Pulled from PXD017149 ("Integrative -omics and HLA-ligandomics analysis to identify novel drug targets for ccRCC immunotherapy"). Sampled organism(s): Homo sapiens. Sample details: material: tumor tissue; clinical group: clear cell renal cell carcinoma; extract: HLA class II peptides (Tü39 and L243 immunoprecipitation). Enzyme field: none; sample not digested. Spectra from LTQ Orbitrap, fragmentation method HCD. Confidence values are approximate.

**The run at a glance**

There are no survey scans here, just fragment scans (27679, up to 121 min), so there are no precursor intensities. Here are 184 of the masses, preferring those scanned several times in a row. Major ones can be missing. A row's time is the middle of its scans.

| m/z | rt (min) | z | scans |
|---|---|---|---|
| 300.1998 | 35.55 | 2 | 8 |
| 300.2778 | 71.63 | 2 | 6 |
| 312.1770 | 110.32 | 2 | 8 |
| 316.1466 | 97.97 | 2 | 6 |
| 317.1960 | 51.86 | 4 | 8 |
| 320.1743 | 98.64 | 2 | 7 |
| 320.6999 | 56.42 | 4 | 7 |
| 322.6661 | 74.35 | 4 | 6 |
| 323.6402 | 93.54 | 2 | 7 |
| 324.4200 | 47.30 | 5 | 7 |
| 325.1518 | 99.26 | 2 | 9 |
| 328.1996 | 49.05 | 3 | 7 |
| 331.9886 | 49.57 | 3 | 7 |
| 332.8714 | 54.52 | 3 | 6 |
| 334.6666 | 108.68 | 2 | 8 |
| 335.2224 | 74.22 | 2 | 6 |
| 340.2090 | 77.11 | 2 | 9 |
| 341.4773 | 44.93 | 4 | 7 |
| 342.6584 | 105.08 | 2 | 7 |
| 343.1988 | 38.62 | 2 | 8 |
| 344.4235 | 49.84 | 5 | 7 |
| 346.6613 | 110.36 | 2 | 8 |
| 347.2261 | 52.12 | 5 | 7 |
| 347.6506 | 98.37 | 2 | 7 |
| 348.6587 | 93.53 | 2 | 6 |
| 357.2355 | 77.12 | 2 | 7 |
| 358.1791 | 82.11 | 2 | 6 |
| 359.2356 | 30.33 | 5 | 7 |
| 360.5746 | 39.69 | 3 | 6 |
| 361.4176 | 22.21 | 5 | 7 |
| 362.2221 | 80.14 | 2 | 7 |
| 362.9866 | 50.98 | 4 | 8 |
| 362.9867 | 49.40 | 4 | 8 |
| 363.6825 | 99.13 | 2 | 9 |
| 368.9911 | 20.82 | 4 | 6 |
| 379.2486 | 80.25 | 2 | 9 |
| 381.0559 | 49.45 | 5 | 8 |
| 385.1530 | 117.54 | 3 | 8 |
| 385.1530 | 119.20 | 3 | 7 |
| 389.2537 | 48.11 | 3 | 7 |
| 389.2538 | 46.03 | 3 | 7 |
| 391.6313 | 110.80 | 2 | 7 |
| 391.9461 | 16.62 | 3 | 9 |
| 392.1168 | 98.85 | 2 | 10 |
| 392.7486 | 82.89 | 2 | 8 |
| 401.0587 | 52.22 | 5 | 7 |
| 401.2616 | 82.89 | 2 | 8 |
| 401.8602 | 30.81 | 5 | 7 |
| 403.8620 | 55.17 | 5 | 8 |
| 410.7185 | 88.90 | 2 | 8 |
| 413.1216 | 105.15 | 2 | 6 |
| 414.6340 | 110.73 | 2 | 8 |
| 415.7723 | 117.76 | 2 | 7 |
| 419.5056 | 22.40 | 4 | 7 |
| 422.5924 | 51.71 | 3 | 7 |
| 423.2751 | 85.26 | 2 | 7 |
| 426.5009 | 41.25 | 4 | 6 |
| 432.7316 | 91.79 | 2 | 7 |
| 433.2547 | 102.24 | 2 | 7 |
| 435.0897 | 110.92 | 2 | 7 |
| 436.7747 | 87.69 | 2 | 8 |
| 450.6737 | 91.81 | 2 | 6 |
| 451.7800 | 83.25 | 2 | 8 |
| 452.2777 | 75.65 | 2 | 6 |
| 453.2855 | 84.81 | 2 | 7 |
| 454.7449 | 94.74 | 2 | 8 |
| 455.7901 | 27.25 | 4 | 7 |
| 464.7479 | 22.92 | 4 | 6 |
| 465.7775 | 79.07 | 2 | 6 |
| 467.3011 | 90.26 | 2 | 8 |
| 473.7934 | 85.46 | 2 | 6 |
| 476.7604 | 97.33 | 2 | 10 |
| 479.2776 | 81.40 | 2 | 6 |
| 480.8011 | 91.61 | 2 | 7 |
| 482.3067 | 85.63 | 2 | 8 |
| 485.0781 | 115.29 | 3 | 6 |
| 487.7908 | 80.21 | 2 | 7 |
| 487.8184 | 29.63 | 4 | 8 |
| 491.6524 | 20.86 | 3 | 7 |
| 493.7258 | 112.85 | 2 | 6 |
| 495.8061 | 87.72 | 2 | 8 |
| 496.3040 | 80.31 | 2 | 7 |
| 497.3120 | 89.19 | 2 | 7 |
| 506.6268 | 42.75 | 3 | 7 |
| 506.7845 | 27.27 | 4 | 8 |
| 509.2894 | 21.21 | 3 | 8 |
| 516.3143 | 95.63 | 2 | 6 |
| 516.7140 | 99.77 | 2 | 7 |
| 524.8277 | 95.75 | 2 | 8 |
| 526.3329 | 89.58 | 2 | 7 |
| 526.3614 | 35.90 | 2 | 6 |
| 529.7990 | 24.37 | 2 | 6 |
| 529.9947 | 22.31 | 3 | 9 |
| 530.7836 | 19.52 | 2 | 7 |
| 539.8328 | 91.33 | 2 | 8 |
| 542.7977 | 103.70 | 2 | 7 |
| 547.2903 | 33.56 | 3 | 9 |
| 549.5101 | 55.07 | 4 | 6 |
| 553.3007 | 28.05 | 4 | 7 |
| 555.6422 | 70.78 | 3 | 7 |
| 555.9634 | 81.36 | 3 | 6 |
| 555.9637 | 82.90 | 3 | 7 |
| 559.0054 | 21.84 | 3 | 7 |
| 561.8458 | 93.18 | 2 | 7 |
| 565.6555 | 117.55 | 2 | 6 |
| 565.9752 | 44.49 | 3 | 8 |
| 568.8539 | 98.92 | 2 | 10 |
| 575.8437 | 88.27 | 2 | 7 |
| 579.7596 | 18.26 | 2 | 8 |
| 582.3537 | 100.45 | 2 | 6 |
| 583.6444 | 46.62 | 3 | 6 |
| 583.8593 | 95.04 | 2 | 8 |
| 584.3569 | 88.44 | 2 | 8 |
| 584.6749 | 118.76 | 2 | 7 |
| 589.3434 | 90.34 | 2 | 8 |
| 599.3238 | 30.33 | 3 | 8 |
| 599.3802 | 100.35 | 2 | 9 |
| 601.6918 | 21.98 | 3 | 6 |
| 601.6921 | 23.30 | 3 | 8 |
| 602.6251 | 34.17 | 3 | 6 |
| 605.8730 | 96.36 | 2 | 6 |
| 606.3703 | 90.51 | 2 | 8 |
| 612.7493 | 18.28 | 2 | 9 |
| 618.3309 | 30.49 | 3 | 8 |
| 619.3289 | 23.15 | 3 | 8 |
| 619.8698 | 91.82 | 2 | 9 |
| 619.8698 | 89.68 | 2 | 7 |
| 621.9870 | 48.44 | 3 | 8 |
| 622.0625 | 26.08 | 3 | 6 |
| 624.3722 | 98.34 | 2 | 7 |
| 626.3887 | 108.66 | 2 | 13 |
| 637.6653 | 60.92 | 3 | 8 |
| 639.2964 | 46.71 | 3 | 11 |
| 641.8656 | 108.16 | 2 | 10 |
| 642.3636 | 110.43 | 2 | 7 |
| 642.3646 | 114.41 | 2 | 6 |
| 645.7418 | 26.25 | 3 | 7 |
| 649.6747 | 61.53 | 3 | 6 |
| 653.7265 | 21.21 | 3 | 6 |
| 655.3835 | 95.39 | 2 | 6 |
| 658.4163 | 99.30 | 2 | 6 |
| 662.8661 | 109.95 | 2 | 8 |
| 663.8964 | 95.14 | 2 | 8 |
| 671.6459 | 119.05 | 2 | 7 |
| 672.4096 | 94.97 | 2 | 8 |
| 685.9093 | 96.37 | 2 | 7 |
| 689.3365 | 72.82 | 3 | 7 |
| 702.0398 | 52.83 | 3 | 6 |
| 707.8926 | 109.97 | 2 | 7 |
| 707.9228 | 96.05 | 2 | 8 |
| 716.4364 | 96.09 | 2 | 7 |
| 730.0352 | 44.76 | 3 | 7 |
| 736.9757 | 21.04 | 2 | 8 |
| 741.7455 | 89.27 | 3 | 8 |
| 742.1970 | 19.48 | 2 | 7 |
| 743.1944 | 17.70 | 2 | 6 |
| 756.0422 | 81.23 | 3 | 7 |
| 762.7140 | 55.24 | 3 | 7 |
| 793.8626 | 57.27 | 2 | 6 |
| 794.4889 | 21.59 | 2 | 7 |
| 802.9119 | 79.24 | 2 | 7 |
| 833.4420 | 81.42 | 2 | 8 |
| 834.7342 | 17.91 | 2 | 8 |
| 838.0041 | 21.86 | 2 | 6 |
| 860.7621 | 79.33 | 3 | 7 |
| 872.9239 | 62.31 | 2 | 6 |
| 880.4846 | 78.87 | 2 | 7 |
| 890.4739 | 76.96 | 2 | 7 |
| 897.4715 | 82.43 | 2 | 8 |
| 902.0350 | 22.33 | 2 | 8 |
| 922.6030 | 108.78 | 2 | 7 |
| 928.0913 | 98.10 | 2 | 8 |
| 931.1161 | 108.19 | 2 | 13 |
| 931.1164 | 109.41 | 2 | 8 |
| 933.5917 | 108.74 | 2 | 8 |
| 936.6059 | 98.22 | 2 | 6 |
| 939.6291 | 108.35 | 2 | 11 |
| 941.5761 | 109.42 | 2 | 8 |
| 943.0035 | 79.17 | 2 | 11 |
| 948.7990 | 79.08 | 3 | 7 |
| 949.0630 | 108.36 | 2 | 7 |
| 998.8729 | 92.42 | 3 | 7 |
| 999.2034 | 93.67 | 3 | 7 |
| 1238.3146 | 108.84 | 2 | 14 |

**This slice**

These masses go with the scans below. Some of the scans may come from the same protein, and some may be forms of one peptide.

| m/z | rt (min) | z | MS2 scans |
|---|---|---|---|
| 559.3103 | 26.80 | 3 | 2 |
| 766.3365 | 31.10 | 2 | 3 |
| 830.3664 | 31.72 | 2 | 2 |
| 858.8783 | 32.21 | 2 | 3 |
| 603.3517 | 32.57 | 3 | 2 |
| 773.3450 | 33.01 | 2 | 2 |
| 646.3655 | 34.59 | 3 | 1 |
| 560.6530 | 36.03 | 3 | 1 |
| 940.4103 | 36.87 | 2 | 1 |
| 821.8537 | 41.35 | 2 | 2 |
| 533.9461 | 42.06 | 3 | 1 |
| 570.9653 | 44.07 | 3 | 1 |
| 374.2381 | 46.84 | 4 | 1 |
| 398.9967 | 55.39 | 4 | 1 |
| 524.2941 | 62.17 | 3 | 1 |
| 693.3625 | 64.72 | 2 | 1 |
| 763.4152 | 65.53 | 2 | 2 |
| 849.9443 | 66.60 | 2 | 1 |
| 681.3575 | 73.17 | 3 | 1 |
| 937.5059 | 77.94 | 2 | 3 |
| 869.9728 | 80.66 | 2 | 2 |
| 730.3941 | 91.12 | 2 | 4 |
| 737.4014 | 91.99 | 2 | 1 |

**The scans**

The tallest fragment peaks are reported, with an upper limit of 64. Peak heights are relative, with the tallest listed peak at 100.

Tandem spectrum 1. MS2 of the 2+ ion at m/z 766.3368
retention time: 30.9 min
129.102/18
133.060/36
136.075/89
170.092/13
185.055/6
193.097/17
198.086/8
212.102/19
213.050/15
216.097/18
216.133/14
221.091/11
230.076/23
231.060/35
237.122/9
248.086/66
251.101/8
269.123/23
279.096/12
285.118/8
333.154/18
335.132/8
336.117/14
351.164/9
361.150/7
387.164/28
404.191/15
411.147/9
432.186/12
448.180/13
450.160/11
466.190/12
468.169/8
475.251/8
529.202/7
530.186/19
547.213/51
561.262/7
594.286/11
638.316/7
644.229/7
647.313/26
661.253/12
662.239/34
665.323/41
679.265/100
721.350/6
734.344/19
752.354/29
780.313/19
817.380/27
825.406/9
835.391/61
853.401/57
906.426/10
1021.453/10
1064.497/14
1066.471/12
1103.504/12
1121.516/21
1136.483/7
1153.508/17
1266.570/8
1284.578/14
Peptide call: GGTYSKASTPNGYDN
Estimated confidence: 99%
Other candidates: none in contention
Protein: Fibrinogen gamma chain (FGG, P02679)
Marked peaks: 133.060 (y1), 136.075 (immonium Y), 193.097 (internal GY-CO), 198.086 (b3-H2O), 212.102 (internal PN), 216.097 (b3), 216.133 (internal SK), 221.091 (internal GY), 230.076 (y2-H2O), 231.060 (y2-NH3), 248.086 (y2), 251.101 (internal YS), 269.123 (internal PNG), 279.096 (internal YD), 335.132 (internal NGY), 336.117 (internal GYD), 361.150 (b4-H2O), 411.147 (y3), 432.186 (internal PNGY), 448.180 (b5-H2O), 450.160 (y4-H2O), 466.190 (b5), 468.169 (y4), 547.213 (internal PNGYD), 561.262 (b12++), 594.286 (b6), 647.313 (b7-H2O), 661.253 (y6-H2O), 662.239 (y6-NH3), 665.323 (b7), 679.265 (y6), 734.344 (b8-H2O), 752.354 (b8), 780.313 (y7), 825.406 (a9), 835.391 (b9-H2O), 853.401 (b9), 1064.497 (b11), 1066.471 (y10), 1103.504 (b12-H2O), 1121.516 (b12), 1136.483 (y11-NH3), 1153.508 (y11), 1266.570 (b13-H2O), 1284.578 (b13)

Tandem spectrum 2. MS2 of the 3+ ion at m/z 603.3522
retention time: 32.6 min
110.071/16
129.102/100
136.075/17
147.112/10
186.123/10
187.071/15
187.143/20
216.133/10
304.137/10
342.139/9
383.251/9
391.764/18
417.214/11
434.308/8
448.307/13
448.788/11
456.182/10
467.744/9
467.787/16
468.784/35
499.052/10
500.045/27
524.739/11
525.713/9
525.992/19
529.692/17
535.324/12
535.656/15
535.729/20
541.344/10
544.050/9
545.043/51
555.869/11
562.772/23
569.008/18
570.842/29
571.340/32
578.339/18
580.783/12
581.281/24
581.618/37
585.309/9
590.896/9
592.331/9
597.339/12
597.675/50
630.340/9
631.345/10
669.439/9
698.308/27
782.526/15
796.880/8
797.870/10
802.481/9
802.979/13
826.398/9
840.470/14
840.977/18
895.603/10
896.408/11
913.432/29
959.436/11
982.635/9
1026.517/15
Peptide call: KGKNIKIISKIENHEG
Estimated confidence: 99%
Other candidates: none in contention
Protein: Pyruvate kinase PKM (PKM, P14618)
Marked peaks: 110.071 (immonium H), 186.123 (b2), 187.071 (y2-H2O), 342.139 (y3), 383.251 (b7-NH3++), 391.764 (b7++), 448.307 (b8++), 456.182 (y4), 541.344 (b5), 555.869 (b10++), 597.339 (precursor-H2O+++), 597.675 (precursor-NH3+++), 669.439 (b6), 698.308 (y6), 782.526 (b7), 802.481 (b14++), 802.979 (b14++ iso1), 826.398 (y7), 840.470 (y15++), 840.977 (y15++ iso1), 895.603 (b8), 896.408 (y8-NH3), 913.432 (y8), 982.635 (b9), 1026.517 (y9)

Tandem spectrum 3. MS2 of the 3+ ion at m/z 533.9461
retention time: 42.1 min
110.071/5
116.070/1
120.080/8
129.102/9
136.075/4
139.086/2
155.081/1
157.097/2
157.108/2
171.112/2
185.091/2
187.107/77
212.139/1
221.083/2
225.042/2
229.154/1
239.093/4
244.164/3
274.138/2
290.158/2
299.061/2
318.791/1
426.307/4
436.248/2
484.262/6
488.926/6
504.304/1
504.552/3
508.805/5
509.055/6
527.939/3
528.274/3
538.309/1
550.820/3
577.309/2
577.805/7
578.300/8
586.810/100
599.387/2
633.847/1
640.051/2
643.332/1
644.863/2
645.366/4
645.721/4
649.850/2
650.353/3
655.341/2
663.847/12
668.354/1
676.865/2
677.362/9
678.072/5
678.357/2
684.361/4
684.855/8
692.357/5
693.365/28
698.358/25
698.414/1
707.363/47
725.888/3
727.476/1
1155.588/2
Peptide call: RPGQYIRSVDPGSPA
Estimated confidence: 90%
Other candidates: none in contention
Protein: Na(+)/H(+) exchange regulatory cofactor NHE-RF2 (NHERF2, Q15599)
Marked peaks: 136.075 (immonium Y), 155.081 (internal PG), 157.097 (internal SP-CO), 185.091 (internal SP), 187.107 (y2), 274.138 (y3), 436.248 (b7++), 527.939 (precursor-H2O+++), 528.274 (precursor-NH3+++), 577.805 (b10-H2O++), 578.300 (b10-NH3++), 586.810 (b10++), 663.847 (b12++), 698.358 (b6-NH3), 707.363 (b13++), 1155.588 (b10-NH3)

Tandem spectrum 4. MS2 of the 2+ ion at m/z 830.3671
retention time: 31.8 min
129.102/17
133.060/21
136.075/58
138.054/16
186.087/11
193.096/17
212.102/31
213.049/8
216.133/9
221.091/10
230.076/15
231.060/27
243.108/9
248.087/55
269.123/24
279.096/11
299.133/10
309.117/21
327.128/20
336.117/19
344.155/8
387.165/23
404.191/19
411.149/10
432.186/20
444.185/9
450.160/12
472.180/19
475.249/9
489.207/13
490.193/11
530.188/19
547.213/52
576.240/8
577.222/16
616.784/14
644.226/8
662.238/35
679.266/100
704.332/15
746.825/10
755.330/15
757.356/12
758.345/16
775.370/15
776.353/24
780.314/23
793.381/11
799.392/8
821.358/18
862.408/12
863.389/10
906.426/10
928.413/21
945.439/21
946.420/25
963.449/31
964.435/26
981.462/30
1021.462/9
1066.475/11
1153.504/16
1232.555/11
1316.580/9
Compared with scan 1, this peptide measures about 128.06 Da heavier. Shared peaks include that scan's y1, y2, y3, y6, y7, y10 and y11. Moved by the same mass: scan 1's b3 to 344.155 (b4 here), b7 to 793.381 (b8 here), b9 to 981.462 (b10 here).
Peptide call: QGGTYSKASTPNGYDN
Estimated confidence: 99%
Other candidates: none in contention
Protein: Fibrinogen gamma chain (FGG, P02679)
Marked peaks: 133.060 (y1), 136.075 (immonium Y), 186.087 (b2), 193.096 (internal GY-CO), 212.102 (internal PN), 216.133 (internal SK), 221.091 (internal GY), 230.076 (y2-H2O), 231.060 (y2-NH3), 243.108 (b3), 248.087 (y2), 269.123 (internal PNG), 279.096 (internal YD), 327.128 (b4-NH3), 336.117 (internal GYD), 344.155 (b4), 411.149 (y3), 432.186 (internal PNGY), 450.160 (y4-H2O), 489.207 (b5-H2O), 490.193 (b5-NH3), 547.213 (internal PNGYD), 576.240 (b6-H2O), 577.222 (b6-NH3), 616.784 (b13-NH3++), 662.238 (y6-NH3), 679.266 (y6), 704.332 (b7-H2O), 755.330 (b15-H2O++), 775.370 (b8-H2O), 776.353 (b8-NH3), 780.314 (y7), 793.381 (b8), 821.358 (precursor-H2O++), 862.408 (b9-H2O), 863.389 (b9-NH3), 963.449 (b10-H2O), 964.435 (b10-NH3), 981.462 (b10), 1066.475 (y10), 1153.504 (y11), 1232.555 (b13-NH3), 1316.580 (y12)

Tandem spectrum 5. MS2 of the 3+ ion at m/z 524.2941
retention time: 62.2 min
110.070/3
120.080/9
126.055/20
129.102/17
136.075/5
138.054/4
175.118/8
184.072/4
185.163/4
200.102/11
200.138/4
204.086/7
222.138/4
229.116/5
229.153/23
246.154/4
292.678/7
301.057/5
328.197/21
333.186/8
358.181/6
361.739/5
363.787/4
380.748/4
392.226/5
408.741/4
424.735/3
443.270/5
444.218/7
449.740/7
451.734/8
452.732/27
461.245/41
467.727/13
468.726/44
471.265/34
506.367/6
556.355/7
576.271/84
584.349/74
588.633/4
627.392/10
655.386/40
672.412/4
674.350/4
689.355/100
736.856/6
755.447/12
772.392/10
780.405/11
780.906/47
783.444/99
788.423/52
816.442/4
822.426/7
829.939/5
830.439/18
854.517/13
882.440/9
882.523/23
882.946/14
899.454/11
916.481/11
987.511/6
Peptide call: RNSILAQVLDQSAR
Estimated confidence: 99%
Other candidates: none in contention
Protein: Programmed cell death protein 5 (PDCD5, O14737)
Marked peaks: 175.118 (y1), 200.102 (internal AQ), 229.116 (internal LD), 246.154 (y2), 292.678 (b5++), 328.197 (b6++), 333.186 (y3), 358.181 (b3), 392.226 (b7++), 443.270 (a4), 444.218 (y4-NH3), 449.740 (y8-H2O++), 461.245 (y4), 471.265 (b4), 556.355 (a5), 576.271 (y5), 584.349 (b5), 627.392 (a6), 655.386 (b6), 689.355 (y6), 755.447 (a7), 783.444 (b7), 788.423 (y7), 899.454 (y8-NH3), 916.481 (y8), 987.511 (y9)

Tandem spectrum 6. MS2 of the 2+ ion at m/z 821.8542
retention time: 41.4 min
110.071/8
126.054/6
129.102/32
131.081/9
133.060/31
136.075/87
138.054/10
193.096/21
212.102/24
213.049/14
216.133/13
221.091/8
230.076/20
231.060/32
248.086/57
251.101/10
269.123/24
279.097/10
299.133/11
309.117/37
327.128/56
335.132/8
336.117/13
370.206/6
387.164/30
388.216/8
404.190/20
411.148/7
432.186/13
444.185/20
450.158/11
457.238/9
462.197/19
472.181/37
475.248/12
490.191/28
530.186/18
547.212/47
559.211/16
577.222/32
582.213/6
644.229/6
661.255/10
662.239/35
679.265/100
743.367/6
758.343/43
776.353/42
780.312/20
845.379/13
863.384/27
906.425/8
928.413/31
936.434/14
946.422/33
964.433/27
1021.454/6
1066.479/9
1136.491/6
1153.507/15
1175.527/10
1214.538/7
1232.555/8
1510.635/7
Relative to scan 4, this peptide measures about 17.03 Da lighter. The peaks in common include that scan's y1, y2, y3, y6, y7, y10 and y11. Shifted by that mass: scan 4's b4 to 327.128, b8 to 776.353, b10 to 964.433.
Peptide call: [-17.0265]-QGGTYSKASTPNGYDN
Estimated confidence: 99%
Other candidates: none in contention
Protein: Fibrinogen gamma chain (FGG, P02679)
Marked peaks: 133.060 (y1), 136.075 (immonium Y), 193.096 (internal GY-CO), 212.102 (internal PN), 216.133 (internal SK), 221.091 (internal GY), 230.076 (y2-H2O), 231.060 (y2-NH3), 248.086 (y2), 251.101 (internal YS), 269.123 (internal PNG), 279.097 (internal YD), 299.133 (a4), 309.117 (b4-H2O), 327.128 (b4), 335.132 (internal NGY), 336.117 (internal GYD), 388.216 (internal KAST), 411.148 (y3), 432.186 (internal PNGY), 450.158 (y4-H2O), 462.197 (a5), 472.181 (b5-H2O), 490.191 (b5), 547.212 (internal PNGYD), 559.211 (b6-H2O), 577.222 (b6), 582.213 (y5), 661.255 (y6-H2O), 662.239 (y6-NH3), 679.265 (y6), 758.343 (b8-H2O), 776.353 (b8), 780.312 (y7), 845.379 (b9-H2O), 863.384 (b9), 936.434 (a10), 946.422 (b10-H2O), 964.433 (b10), 1066.479 (y10), 1153.507 (y11), 1175.527 (b12), 1214.538 (b13-H2O), 1232.555 (b13), 1510.635 (b15)

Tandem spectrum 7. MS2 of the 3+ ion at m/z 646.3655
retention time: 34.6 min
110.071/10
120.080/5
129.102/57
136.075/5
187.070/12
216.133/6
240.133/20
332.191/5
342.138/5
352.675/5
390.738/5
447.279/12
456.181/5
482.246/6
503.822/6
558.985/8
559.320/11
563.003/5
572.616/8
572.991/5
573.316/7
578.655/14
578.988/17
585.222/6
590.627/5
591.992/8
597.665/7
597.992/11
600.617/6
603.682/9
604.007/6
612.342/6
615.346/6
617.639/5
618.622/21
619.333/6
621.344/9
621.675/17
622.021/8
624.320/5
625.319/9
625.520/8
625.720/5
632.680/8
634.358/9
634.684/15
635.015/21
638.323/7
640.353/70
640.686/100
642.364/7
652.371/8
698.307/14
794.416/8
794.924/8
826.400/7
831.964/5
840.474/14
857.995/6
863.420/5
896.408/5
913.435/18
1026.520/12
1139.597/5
Relative to scan 2, the neutral mass is about 129.04 Da heavier. Recurring here: that scan's y3, y4, y6, y7, y8, y9 and y15++.
Peptide call: EKGKNIKIISKIENHEG
Estimated confidence: 99%
Other candidates: none in contention
Protein: Pyruvate kinase PKM (PKM, P14618)
Marked peaks: 110.071 (immonium H), 187.070 (y2-H2O), 216.133 (internal SK), 240.133 (b2-H2O), 342.138 (y3), 390.738 (b7-H2O++), 447.279 (b8-H2O++), 456.181 (y4), 503.822 (b9-H2O++), 585.222 (y5), 634.358 (y11++), 640.353 (precursor-H2O+++), 640.686 (precursor-NH3+++), 652.371 (b6-H2O), 698.307 (y6), 826.400 (y7), 831.964 (y15-NH3++), 840.474 (y15++), 857.995 (b15-H2O++), 896.408 (y8-NH3), 913.435 (y8), 1026.520 (y9), 1139.597 (y10)

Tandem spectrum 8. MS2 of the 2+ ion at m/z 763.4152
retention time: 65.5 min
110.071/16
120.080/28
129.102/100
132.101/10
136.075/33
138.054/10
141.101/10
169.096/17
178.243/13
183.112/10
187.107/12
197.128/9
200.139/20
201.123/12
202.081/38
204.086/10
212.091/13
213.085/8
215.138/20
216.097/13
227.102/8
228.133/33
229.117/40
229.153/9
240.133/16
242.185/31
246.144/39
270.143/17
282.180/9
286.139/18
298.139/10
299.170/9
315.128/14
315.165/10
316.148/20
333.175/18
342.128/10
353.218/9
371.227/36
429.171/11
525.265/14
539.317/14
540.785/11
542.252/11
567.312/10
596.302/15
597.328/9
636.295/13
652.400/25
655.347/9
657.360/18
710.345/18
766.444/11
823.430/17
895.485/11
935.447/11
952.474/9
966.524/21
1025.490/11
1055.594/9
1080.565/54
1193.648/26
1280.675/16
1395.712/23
Peptide call: LKEPALNEANLSNL
Estimated confidence: 99%
Other candidates: none in contention
Protein: Proteasome activator complex subunit 1 (PSME1, Q06323)
Marked peaks: 132.101 (y1), 228.133 (y2-H2O), 229.117 (y2-NH3), 242.185 (b2), 246.144 (y2), 282.180 (internal PAL), 298.139 (internal EPA), 299.170 (internal ALN), 315.128 (internal NEA), 315.165 (y3-H2O), 316.148 (y3-NH3), 333.175 (y3), 353.218 (b3-H2O), 371.227 (b3), 429.171 (internal NEAN), 525.265 (internal PALNE), 539.317 (b5), 540.785 (b10++), 596.302 (internal PALNEA), 597.328 (b11++), 652.400 (b6), 766.444 (b7), 895.485 (b8), 966.524 (b9), 1080.565 (b10), 1193.648 (b11), 1280.675 (b12), 1395.712 (y13-NH3)

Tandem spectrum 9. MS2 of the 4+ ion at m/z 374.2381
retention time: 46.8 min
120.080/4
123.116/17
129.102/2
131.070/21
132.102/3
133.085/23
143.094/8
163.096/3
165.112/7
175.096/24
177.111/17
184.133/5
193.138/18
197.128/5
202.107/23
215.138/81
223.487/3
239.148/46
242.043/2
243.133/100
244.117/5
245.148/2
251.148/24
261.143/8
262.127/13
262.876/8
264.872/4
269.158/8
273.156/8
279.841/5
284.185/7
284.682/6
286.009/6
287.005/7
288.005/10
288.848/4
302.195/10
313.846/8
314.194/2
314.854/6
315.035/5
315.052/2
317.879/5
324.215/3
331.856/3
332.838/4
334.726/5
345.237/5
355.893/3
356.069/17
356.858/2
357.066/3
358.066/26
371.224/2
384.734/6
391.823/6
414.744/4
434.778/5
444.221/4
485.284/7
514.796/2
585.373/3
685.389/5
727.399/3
Peptide call: unassigned

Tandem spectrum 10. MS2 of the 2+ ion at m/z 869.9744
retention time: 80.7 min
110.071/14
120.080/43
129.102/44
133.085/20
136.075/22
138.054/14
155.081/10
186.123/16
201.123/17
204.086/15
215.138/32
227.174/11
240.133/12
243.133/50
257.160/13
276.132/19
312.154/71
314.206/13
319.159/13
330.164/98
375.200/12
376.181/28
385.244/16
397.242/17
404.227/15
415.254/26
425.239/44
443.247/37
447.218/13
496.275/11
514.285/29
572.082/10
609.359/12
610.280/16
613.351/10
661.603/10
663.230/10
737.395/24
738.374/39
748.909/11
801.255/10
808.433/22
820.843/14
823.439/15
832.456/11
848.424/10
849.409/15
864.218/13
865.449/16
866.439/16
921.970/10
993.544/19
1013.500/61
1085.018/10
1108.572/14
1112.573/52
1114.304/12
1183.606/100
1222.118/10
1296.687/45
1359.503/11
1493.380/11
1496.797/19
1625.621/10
Peptide call: IESLIAVFQKYAGKDG
Estimated confidence: 99%
Other candidates: none in contention
Protein: Protein S100-A11 (S100A11, P31949)
Marked peaks: 120.080 (immonium F), 136.075 (immonium Y), 186.123 (internal GK), 201.123 (internal SL), 215.138 (a2), 227.174 (internal LI), 243.133 (b2), 257.160 (internal QK), 276.132 (internal FQ), 312.154 (b3-H2O), 314.206 (internal SLI), 319.159 (y3), 330.164 (b3), 375.200 (internal VFQ), 376.181 (y4), 385.244 (internal SLIA), 404.227 (internal FQK), 415.254 (a4), 425.239 (b4-H2O), 443.247 (b4), 447.218 (y5), 609.359 (b6-H2O), 610.280 (y6), 738.374 (y7), 748.909 (y14++), 823.439 (b15-H2O++), 832.456 (b15++), 848.424 (y8-H2O), 849.409 (y8-NH3), 866.439 (y8), 1013.500 (y9), 1112.573 (y10), 1183.606 (y11), 1296.687 (y12), 1496.797 (y14)

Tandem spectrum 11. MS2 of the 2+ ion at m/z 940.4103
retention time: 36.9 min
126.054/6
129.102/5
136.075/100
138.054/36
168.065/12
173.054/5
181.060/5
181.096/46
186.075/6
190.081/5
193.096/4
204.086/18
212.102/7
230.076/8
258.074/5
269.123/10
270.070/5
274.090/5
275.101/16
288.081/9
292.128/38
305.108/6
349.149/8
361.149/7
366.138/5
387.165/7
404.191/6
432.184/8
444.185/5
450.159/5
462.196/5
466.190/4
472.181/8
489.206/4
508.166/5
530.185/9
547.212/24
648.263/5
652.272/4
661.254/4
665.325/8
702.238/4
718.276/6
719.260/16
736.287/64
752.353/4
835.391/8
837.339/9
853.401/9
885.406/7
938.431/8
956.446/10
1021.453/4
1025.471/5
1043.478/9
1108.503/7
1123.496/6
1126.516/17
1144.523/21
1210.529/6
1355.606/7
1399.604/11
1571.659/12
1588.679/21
Peptide call: YQGGTYSKASTPNGYDNG
Estimated confidence: 99%
Other candidates: none in contention
Protein: Fibrinogen gamma chain (FGG, P02679)
Marked peaks: 136.075 (immonium Y), 173.054 (y2-NH3), 190.081 (y2), 212.102 (internal PN), 230.076 (internal DN), 269.123 (internal PNG), 275.101 (b2-NH3), 288.081 (y3-NH3), 292.128 (b2), 305.108 (y3), 349.149 (b3), 432.184 (internal PNGY), 450.159 (y4-H2O), 489.206 (b5-H2O), 508.166 (y5-NH3), 547.212 (internal PNGYD), 652.272 (b6-H2O), 661.254 (internal PNGYDN), 718.276 (y7-H2O), 719.260 (y7-NH3), 736.287 (y7), 837.339 (y8), 885.406 (b8), 938.431 (b9-H2O), 956.446 (b9), 1025.471 (b10-H2O), 1043.478 (b10), 1123.496 (y11), 1126.516 (b11-H2O), 1144.523 (b11), 1210.529 (y12), 1355.606 (b13), 1571.659 (y16-NH3), 1588.679 (y16)

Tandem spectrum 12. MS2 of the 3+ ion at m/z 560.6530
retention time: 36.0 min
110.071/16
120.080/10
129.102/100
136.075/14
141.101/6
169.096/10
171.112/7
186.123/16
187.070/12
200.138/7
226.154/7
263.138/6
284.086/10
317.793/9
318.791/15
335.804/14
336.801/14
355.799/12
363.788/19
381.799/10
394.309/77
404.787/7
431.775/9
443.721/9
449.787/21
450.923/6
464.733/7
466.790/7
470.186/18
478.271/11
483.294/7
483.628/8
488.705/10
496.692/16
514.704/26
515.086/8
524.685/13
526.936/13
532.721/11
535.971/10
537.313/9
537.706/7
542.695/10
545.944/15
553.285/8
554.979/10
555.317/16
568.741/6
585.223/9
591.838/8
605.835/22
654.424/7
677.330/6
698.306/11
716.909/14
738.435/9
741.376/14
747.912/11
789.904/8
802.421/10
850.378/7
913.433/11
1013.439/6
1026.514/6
Compared with scan 2, the neutral mass is about 128.10 Da lighter. Shared peaks include that scan's y6, y8 and y9. Moved by the same mass, divided by the ion's charge: scan 2's b7 to 654.424 (b6 here), b14++ to 738.435 (b13++ here).
Peptide call: GKNIKIISKIENHEG
Estimated confidence: 90%
Other candidates: none in contention
Protein: Pyruvate kinase PKM (PKM, P14618)
Marked peaks: 110.071 (immonium H), 169.096 (b2-NH3), 186.123 (b2), 187.070 (y2-H2O), 554.979 (precursor-NH3+++), 555.317 (precursor-NH3+++ iso1), 585.223 (y5), 654.424 (b6), 698.306 (y6), 738.435 (b13++), 747.912 (y13++), 913.433 (y8), 1026.514 (y9)

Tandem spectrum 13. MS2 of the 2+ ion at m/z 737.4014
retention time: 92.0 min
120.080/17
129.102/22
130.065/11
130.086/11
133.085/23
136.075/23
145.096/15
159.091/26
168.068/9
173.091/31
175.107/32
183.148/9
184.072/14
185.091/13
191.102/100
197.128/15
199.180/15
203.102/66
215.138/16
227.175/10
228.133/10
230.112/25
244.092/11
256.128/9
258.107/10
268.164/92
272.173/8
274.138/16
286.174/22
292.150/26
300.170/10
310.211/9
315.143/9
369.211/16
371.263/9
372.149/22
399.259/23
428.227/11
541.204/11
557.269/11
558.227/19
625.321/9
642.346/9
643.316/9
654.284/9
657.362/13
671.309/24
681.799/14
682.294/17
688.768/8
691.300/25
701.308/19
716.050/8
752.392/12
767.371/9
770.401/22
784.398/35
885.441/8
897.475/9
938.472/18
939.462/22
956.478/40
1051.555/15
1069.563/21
Peptide call: ATLINEQWLLTTA
Estimated confidence: 99%
Other candidates: none in contention
Protein: Haptoglobin (HP, P00738) (or a close relative)
Marked peaks: 145.096 (a2), 159.091 (immonium W), 173.091 (b2), 175.107 (internal TT-CO), 185.091 (internal TT-H2O), 191.102 (y2), 197.128 (internal TL-H2O), 199.180 (internal LI-CO), 203.102 (internal TT), 215.138 (internal TL), 227.175 (internal LI), 228.133 (internal IN), 230.112 (internal EQ-CO), 244.092 (internal NE), 258.107 (internal EQ), 268.164 (b3-H2O), 272.173 (internal WL-CO), 274.138 (y3-H2O), 286.174 (b3), 292.150 (y3), 300.170 (internal WL), 315.143 (internal QW), 371.263 (a4), 372.149 (internal NEQ), 399.259 (b4), 428.227 (internal QWL), 557.269 (internal EQWL), 558.227 (internal NEQW), 625.321 (b6-NH3), 642.346 (b6), 752.392 (b7-H2O), 770.401 (b7), 938.472 (b8-H2O), 939.462 (b8-NH3), 956.478 (b8), 1051.555 (b9-H2O), 1069.563 (b9)

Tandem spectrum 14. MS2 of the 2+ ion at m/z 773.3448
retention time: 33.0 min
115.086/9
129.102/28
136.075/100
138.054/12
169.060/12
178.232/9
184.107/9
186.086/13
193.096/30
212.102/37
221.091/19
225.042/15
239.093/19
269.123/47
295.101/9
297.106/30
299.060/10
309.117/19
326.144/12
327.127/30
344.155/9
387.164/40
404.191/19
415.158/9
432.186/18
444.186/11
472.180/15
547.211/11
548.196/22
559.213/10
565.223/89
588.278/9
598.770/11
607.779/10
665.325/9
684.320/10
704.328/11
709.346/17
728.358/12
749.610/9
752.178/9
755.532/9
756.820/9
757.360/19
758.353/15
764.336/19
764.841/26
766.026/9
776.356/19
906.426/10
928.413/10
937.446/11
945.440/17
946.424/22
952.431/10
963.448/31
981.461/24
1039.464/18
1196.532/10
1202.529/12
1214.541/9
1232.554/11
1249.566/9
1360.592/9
Compared with scan 4, the neutral mass is about 114.04 Da lighter. Shared peaks include scan 4's b2, b4 and b10. Shifted by that mass: that scan's y3 to 297.106 (y2 here), y6 to 565.223 (y5 here), y10 to 952.431 (y9 here), y11 to 1039.464 (y10 here), y12 to 1202.529 (y11 here).
Peptide call: QGGTYSKASTPNGYD
Estimated confidence: 90%
Other candidates: none in contention
Protein: Fibrinogen gamma chain (FGG, P02679)
Marked peaks: 136.075 (immonium Y), 169.060 (b2-NH3), 184.107 (internal PN-CO), 186.086 (b2), 193.096 (internal GY-CO), 212.102 (internal PN), 221.091 (internal GY), 269.123 (internal PNG), 297.106 (y2), 326.144 (b4-H2O), 327.127 (b4-NH3), 344.155 (b4), 432.186 (internal PNGY), 547.211 (y5-H2O), 548.196 (y5-NH3), 565.223 (y5), 704.328 (b7-H2O), 764.336 (precursor-H2O++), 764.841 (precursor-H2O++ iso1), 776.356 (b8-NH3), 952.431 (y9), 963.448 (b10-H2O), 981.461 (b10), 1039.464 (y10), 1202.529 (y11), 1232.554 (b13-NH3), 1249.566 (b13), 1360.592 (y13)

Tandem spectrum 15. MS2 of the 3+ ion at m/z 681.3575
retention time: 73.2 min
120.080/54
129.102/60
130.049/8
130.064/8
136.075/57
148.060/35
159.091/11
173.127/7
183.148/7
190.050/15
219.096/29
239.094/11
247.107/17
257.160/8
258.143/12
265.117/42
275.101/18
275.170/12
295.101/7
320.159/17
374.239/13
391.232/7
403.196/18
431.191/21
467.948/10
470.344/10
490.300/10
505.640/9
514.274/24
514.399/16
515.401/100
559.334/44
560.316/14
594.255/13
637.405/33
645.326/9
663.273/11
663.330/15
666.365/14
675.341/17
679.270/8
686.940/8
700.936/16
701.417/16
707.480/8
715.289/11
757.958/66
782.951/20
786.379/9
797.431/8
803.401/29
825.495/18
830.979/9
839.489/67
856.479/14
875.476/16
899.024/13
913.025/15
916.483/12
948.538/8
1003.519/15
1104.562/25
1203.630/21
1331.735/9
Peptide call: EYGVYVKVTSIQDWVQK
Estimated confidence: 99%
Other candidates: none in contention
Protein: Haptoglobin (HP, P00738)
Marked peaks: 129.102 (y1-H2O), 136.075 (immonium Y), 159.091 (immonium W), 257.160 (y2-H2O), 258.143 (y2-NH3), 265.117 (a2), 275.101 (b2-H2O), 275.170 (y2), 320.159 (internal YGV), 374.239 (y3), 391.232 (internal YVK), 431.191 (b4-H2O), 490.300 (internal VYVK), 560.316 (y4), 594.255 (b5-H2O), 666.365 (y11++), 675.341 (y5), 786.379 (y6-NH3), 797.431 (y13++), 803.401 (y6), 875.476 (y15++), 916.483 (y7), 1003.519 (y8), 1104.562 (y9), 1203.630 (y10), 1331.735 (y11)

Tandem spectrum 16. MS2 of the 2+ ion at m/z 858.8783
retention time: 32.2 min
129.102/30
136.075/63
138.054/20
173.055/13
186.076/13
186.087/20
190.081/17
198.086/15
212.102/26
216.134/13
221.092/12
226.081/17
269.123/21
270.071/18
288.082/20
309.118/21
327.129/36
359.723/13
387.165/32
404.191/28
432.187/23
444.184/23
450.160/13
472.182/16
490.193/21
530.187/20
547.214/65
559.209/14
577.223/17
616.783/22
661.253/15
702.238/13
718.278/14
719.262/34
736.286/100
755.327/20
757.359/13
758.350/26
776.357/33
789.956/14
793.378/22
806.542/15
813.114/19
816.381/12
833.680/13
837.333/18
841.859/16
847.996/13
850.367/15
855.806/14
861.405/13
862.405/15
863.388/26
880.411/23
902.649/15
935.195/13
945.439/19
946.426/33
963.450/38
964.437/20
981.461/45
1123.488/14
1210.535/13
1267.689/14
Relative to scan 4, the neutral mass is about 57.02 Da heavier. Recurring here: that scan's b2, b8 and b10. Shifted by that mass: scan 4's y1 to 190.081 (y2 here), y6 to 736.286 (y7 here), y7 to 837.333 (y8 here), y10 to 1123.488 (y11 here), y11 to 1210.535 (y12 here).
Peptide call: QGGTYSKASTPNGYDNG
Estimated confidence: 90%
Other candidates: none in contention
Protein: Fibrinogen gamma chain (FGG, P02679)
Marked peaks: 136.075 (immonium Y), 173.055 (y2-NH3), 186.087 (b2), 190.081 (y2), 212.102 (internal PN), 216.134 (internal SK), 221.092 (internal GY), 226.081 (b3-NH3), 269.123 (internal PNG), 288.082 (y3-NH3), 327.129 (b4-NH3), 432.187 (internal PNGY), 450.160 (y4-H2O), 490.193 (b5-NH3), 547.214 (internal PNGYD), 577.223 (b6-NH3), 616.783 (b13-NH3++), 661.253 (internal PNGYDN), 718.278 (y7-H2O), 719.262 (y7-NH3), 736.286 (y7), 755.327 (b15-H2O++), 776.357 (b8-NH3), 793.378 (b8), 837.333 (y8), 850.367 (precursor-NH3++), 862.405 (b9-H2O), 863.388 (b9-NH3), 880.411 (b9), 963.450 (b10-H2O), 964.437 (b10-NH3), 981.461 (b10), 1123.488 (y11), 1210.535 (y12)

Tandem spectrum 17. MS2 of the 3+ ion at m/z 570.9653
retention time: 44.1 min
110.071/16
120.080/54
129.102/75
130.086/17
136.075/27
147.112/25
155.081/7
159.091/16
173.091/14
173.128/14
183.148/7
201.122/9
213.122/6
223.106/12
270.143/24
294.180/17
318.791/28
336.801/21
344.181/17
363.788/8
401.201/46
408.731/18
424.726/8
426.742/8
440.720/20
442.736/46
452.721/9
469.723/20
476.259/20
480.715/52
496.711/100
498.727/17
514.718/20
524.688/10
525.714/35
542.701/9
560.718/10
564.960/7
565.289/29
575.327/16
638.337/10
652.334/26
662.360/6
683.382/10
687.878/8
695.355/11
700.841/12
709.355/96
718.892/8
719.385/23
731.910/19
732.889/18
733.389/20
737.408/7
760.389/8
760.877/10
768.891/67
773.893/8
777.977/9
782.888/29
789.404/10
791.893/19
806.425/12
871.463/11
Peptide call: RVGYVSGWGRNANFK
Estimated confidence: 99%
Other candidates: none in contention
Protein: Haptoglobin (HP, P00738)
Marked peaks: 120.080 (b2-NH3++), 129.102 (y1-H2O), 130.086 (y1-NH3), 136.075 (immonium Y), 147.112 (y1), 159.091 (immonium W), 294.180 (y2), 476.259 (b4), 564.960 (precursor-H2O+++), 565.289 (precursor-NH3+++), 575.327 (b5), 652.334 (b12++), 662.360 (b6), 700.841 (b13-NH3++), 709.355 (b13++), 719.385 (b7), 768.891 (y14-H2O++), 782.888 (b14++), 789.404 (y7-NH3), 806.425 (y7)

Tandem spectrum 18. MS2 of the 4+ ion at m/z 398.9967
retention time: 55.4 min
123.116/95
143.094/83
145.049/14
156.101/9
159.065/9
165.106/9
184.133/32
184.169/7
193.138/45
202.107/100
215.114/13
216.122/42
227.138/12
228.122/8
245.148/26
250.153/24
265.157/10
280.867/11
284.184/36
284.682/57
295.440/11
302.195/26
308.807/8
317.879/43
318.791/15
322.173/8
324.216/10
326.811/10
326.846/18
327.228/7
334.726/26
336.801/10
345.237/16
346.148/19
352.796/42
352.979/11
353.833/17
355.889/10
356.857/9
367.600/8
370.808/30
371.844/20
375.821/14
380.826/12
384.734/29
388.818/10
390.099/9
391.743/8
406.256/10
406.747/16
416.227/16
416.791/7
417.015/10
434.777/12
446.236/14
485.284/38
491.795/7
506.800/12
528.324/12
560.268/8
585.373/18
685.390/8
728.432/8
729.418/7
Peptide call: no reliable match

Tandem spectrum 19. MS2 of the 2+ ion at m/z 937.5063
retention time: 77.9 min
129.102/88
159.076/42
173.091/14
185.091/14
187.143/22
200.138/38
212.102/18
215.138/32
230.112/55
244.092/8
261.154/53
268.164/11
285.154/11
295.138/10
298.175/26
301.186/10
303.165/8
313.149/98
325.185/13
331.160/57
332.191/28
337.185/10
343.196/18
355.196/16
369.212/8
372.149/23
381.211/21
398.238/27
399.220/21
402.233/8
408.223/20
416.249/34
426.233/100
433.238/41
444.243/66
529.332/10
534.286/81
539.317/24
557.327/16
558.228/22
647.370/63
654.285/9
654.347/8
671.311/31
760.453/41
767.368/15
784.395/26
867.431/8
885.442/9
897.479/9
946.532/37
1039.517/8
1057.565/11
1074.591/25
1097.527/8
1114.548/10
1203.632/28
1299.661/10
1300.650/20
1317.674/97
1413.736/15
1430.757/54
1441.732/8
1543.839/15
Peptide call: TGATLINEQWLLTTAKN
Estimated confidence: 99%
Other candidates: none in contention
Protein: Haptoglobin (HP, P00738) (or a close relative)
Marked peaks: 159.076 (b2), 173.091 (internal AT), 187.143 (internal TL-CO), 200.138 (internal AK), 212.102 (b3-H2O), 215.138 (internal TL), 230.112 (b3), 244.092 (internal NE), 261.154 (y2), 301.186 (internal TAK), 303.165 (a4), 313.149 (b4-H2O), 331.160 (b4), 332.191 (y3), 343.196 (internal GATL), 372.149 (internal NEQ), 402.233 (internal TTAK), 416.249 (a5), 426.233 (b5-H2O), 433.238 (y4), 444.243 (b5), 529.332 (a6), 534.286 (y5), 539.317 (b6-H2O), 557.327 (b6), 558.228 (internal NEQW), 647.370 (y6), 654.347 (b7-NH3), 760.453 (y7), 946.532 (y8), 1057.565 (y9-NH3), 1074.591 (y9), 1097.527 (b10-NH3), 1114.548 (b10), 1203.632 (y10), 1299.661 (y11-H2O), 1300.650 (y11-NH3), 1317.674 (y11), 1413.736 (y12-NH3), 1430.757 (y12), 1543.839 (y13)

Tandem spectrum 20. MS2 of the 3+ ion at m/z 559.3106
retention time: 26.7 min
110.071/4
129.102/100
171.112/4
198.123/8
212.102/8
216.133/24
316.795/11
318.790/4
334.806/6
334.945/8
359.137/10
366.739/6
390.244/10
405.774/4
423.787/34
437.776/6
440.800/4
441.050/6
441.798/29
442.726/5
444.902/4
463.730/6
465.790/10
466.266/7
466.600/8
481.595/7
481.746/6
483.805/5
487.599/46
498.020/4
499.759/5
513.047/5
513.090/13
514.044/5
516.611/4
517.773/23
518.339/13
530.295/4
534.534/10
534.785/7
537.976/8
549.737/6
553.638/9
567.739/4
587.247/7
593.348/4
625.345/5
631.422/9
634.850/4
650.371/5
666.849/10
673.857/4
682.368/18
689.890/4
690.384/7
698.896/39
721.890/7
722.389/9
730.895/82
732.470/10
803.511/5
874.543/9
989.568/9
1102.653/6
Peptide call: SKPNM[+15.9949]IDAATLKSRK
Estimated confidence: 99%
Other candidates: none in contention
Protein: Fibrinogen gamma chain (FGG, P02679)
Marked peaks: 129.102 (y1-H2O), 198.123 (b2-H2O), 216.133 (b2), 359.137 (internal PNM[+15.9949]), 366.739 (y6++), 390.244 (y3), 437.776 (y8++), 487.599 (y13+++), 518.339 (y4), 530.295 (y14+++), 537.976 (precursor-CH4SO+++), 553.638 (precursor-NH3+++), 587.247 (internal PNM[+15.9949]ID), 593.348 (y11-CH4SO++), 625.345 (y11++), 631.422 (y5), 650.371 (y12-CH4SO++), 673.857 (y12-NH3++), 682.368 (y12++), 698.896 (y13-CH4SO++), 721.890 (y13-H2O++), 722.389 (y13-H2O++ iso1), 730.895 (y13++), 732.470 (y6), 803.511 (y7), 874.543 (y8), 989.568 (y9), 1102.653 (y10)

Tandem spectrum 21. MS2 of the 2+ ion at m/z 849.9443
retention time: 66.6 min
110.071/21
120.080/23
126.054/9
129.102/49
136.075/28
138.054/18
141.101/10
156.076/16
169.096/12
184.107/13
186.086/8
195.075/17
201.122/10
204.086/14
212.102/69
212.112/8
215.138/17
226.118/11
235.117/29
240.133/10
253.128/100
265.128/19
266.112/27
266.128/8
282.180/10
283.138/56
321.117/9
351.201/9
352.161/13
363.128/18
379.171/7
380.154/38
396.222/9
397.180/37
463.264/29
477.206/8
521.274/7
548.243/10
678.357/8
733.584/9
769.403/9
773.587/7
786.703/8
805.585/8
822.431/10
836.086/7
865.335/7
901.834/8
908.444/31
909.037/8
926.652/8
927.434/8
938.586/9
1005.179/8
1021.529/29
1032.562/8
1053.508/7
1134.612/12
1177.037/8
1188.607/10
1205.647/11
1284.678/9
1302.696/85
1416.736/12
Peptide call: NPANPAILSEASAPIPH
Estimated confidence: 99%
Other candidates: none in contention
Protein: Syntenin-1 (SDCBP, O00560)
Marked peaks: 110.071 (immonium H), 141.101 (internal PA-CO), 156.076 (y1), 169.096 (internal PA), 184.107 (a2), 186.086 (internal AN), 195.075 (b2-NH3), 201.122 (internal LS), 212.102 (b2), 235.117 (y2-H2O), 253.128 (y2), 265.128 (b3-H2O), 266.112 (b3-NH3), 282.180 (internal PAI), 283.138 (b3), 379.171 (b4-H2O), 380.154 (b4-NH3), 396.222 (internal NPAI), 397.180 (b4), 463.264 (y4), 477.206 (b5-NH3), 548.243 (b6-NH3), 678.357 (b7), 908.444 (y9), 1021.529 (y10), 1134.612 (y11), 1205.647 (y12), 1284.678 (y13-H2O), 1302.696 (y13), 1416.736 (y14)

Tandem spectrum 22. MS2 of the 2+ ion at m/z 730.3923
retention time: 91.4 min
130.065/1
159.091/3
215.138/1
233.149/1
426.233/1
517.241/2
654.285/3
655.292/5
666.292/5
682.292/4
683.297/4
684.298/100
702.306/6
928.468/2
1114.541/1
Peptide call: TGATLINEQWLLT
Estimated confidence: 90%
Other candidates: none in contention
Protein: Haptoglobin (HP, P00738) (or a close relative)
Marked peaks: 159.091 (immonium W), 215.138 (y2-H2O), 233.149 (y2), 426.233 (b5-H2O), 928.468 (b9), 1114.541 (b10)

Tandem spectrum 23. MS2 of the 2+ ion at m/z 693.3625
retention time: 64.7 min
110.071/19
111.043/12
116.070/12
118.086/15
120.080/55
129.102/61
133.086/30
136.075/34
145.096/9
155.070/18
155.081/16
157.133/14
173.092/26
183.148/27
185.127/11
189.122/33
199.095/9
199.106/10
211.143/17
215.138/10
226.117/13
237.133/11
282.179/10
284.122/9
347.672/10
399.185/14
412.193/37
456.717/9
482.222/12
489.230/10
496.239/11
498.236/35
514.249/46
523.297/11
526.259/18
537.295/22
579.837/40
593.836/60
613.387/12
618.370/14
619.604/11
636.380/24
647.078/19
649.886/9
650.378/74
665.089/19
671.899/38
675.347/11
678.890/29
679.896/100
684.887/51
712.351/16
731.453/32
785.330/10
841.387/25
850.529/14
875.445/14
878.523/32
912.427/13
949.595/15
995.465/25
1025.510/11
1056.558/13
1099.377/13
Peptide call: LAPITSDPTEATAV
Estimated confidence: 90%
Other candidates: none in contention
Protein: Pyruvate kinase PKM (PKM, P14618)
Marked peaks: 118.086 (y1), 157.133 (a2), 185.127 (b2), 189.122 (y2), 282.179 (b3), 1025.510 (b10)

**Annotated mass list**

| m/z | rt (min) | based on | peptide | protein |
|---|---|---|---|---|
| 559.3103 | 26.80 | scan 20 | SKPNM[+15.9949]IDAATLKSRK | FGG |
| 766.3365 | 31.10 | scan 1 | GGTYSKASTPNGYDN | FGG |
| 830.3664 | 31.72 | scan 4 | QGGTYSKASTPNGYDN | FGG |
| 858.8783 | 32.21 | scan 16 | QGGTYSKASTPNGYDNG | FGG |
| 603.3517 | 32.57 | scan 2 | KGKNIKIISKIENHEG | PKM |
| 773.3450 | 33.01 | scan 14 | QGGTYSKASTPNGYD | FGG |
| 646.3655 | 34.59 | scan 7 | EKGKNIKIISKIENHEG | PKM |
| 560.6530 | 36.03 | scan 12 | GKNIKIISKIENHEG | PKM |
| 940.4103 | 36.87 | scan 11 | YQGGTYSKASTPNGYDNG | FGG |
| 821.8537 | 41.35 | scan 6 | [-17.0265]-QGGTYSKASTPNGYDN | FGG |
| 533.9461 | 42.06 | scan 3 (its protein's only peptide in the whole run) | RPGQYIRSVDPGSPA | NHERF2 (rests on one peptide) |
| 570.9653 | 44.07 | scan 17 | RVGYVSGWGRNANFK | HP |
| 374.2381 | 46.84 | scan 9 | unknown | - |
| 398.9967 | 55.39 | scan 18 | unknown | - |
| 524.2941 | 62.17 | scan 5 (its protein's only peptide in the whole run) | RNSILAQVLDQSAR | PDCD5 (rests on one peptide) |
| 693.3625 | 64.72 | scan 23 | LAPITSDPTEATAV | PKM |
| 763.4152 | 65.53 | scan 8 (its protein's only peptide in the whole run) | LKEPALNEANLSNL | PSME1 (rests on one peptide) |
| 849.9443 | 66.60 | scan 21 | NPANPAILSEASAPIPH | SDCBP |
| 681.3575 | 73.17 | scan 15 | EYGVYVKVTSIQDWVQK | HP |
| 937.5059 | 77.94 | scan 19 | TGATLINEQWLLTTAKN | HP (or a close relative) |
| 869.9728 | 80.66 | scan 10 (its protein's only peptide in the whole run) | IESLIAVFQKYAGKDG | S100A11 (rests on one peptide) |
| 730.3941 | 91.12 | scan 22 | TGATLINEQWLLT | HP (or a close relative) |
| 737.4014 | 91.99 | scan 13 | ATLINEQWLLTTA | HP (or a close relative) |

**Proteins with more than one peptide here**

- Scans 1, 4, 6, 11, 14, 16 and 20: 6 peptides of Fibrinogen gamma chain (FGG, P02679). These scans cover residues 100-114 and 375-392 of its 453 residues.
- Scans 2, 7, 12 and 23: 4 peptides of Pyruvate kinase PKM (PKM, P14618). These scans cover residues 260-276 and 401-414 of its 531 residues.
- Scans 13, 15, 17, 19 and 22: 5 peptides of Haptoglobin (HP, P00738). These scans cover residues 187-203, 277-291 and 385-401 of its 406 residues. 3 of the peptides could also come from a close relative.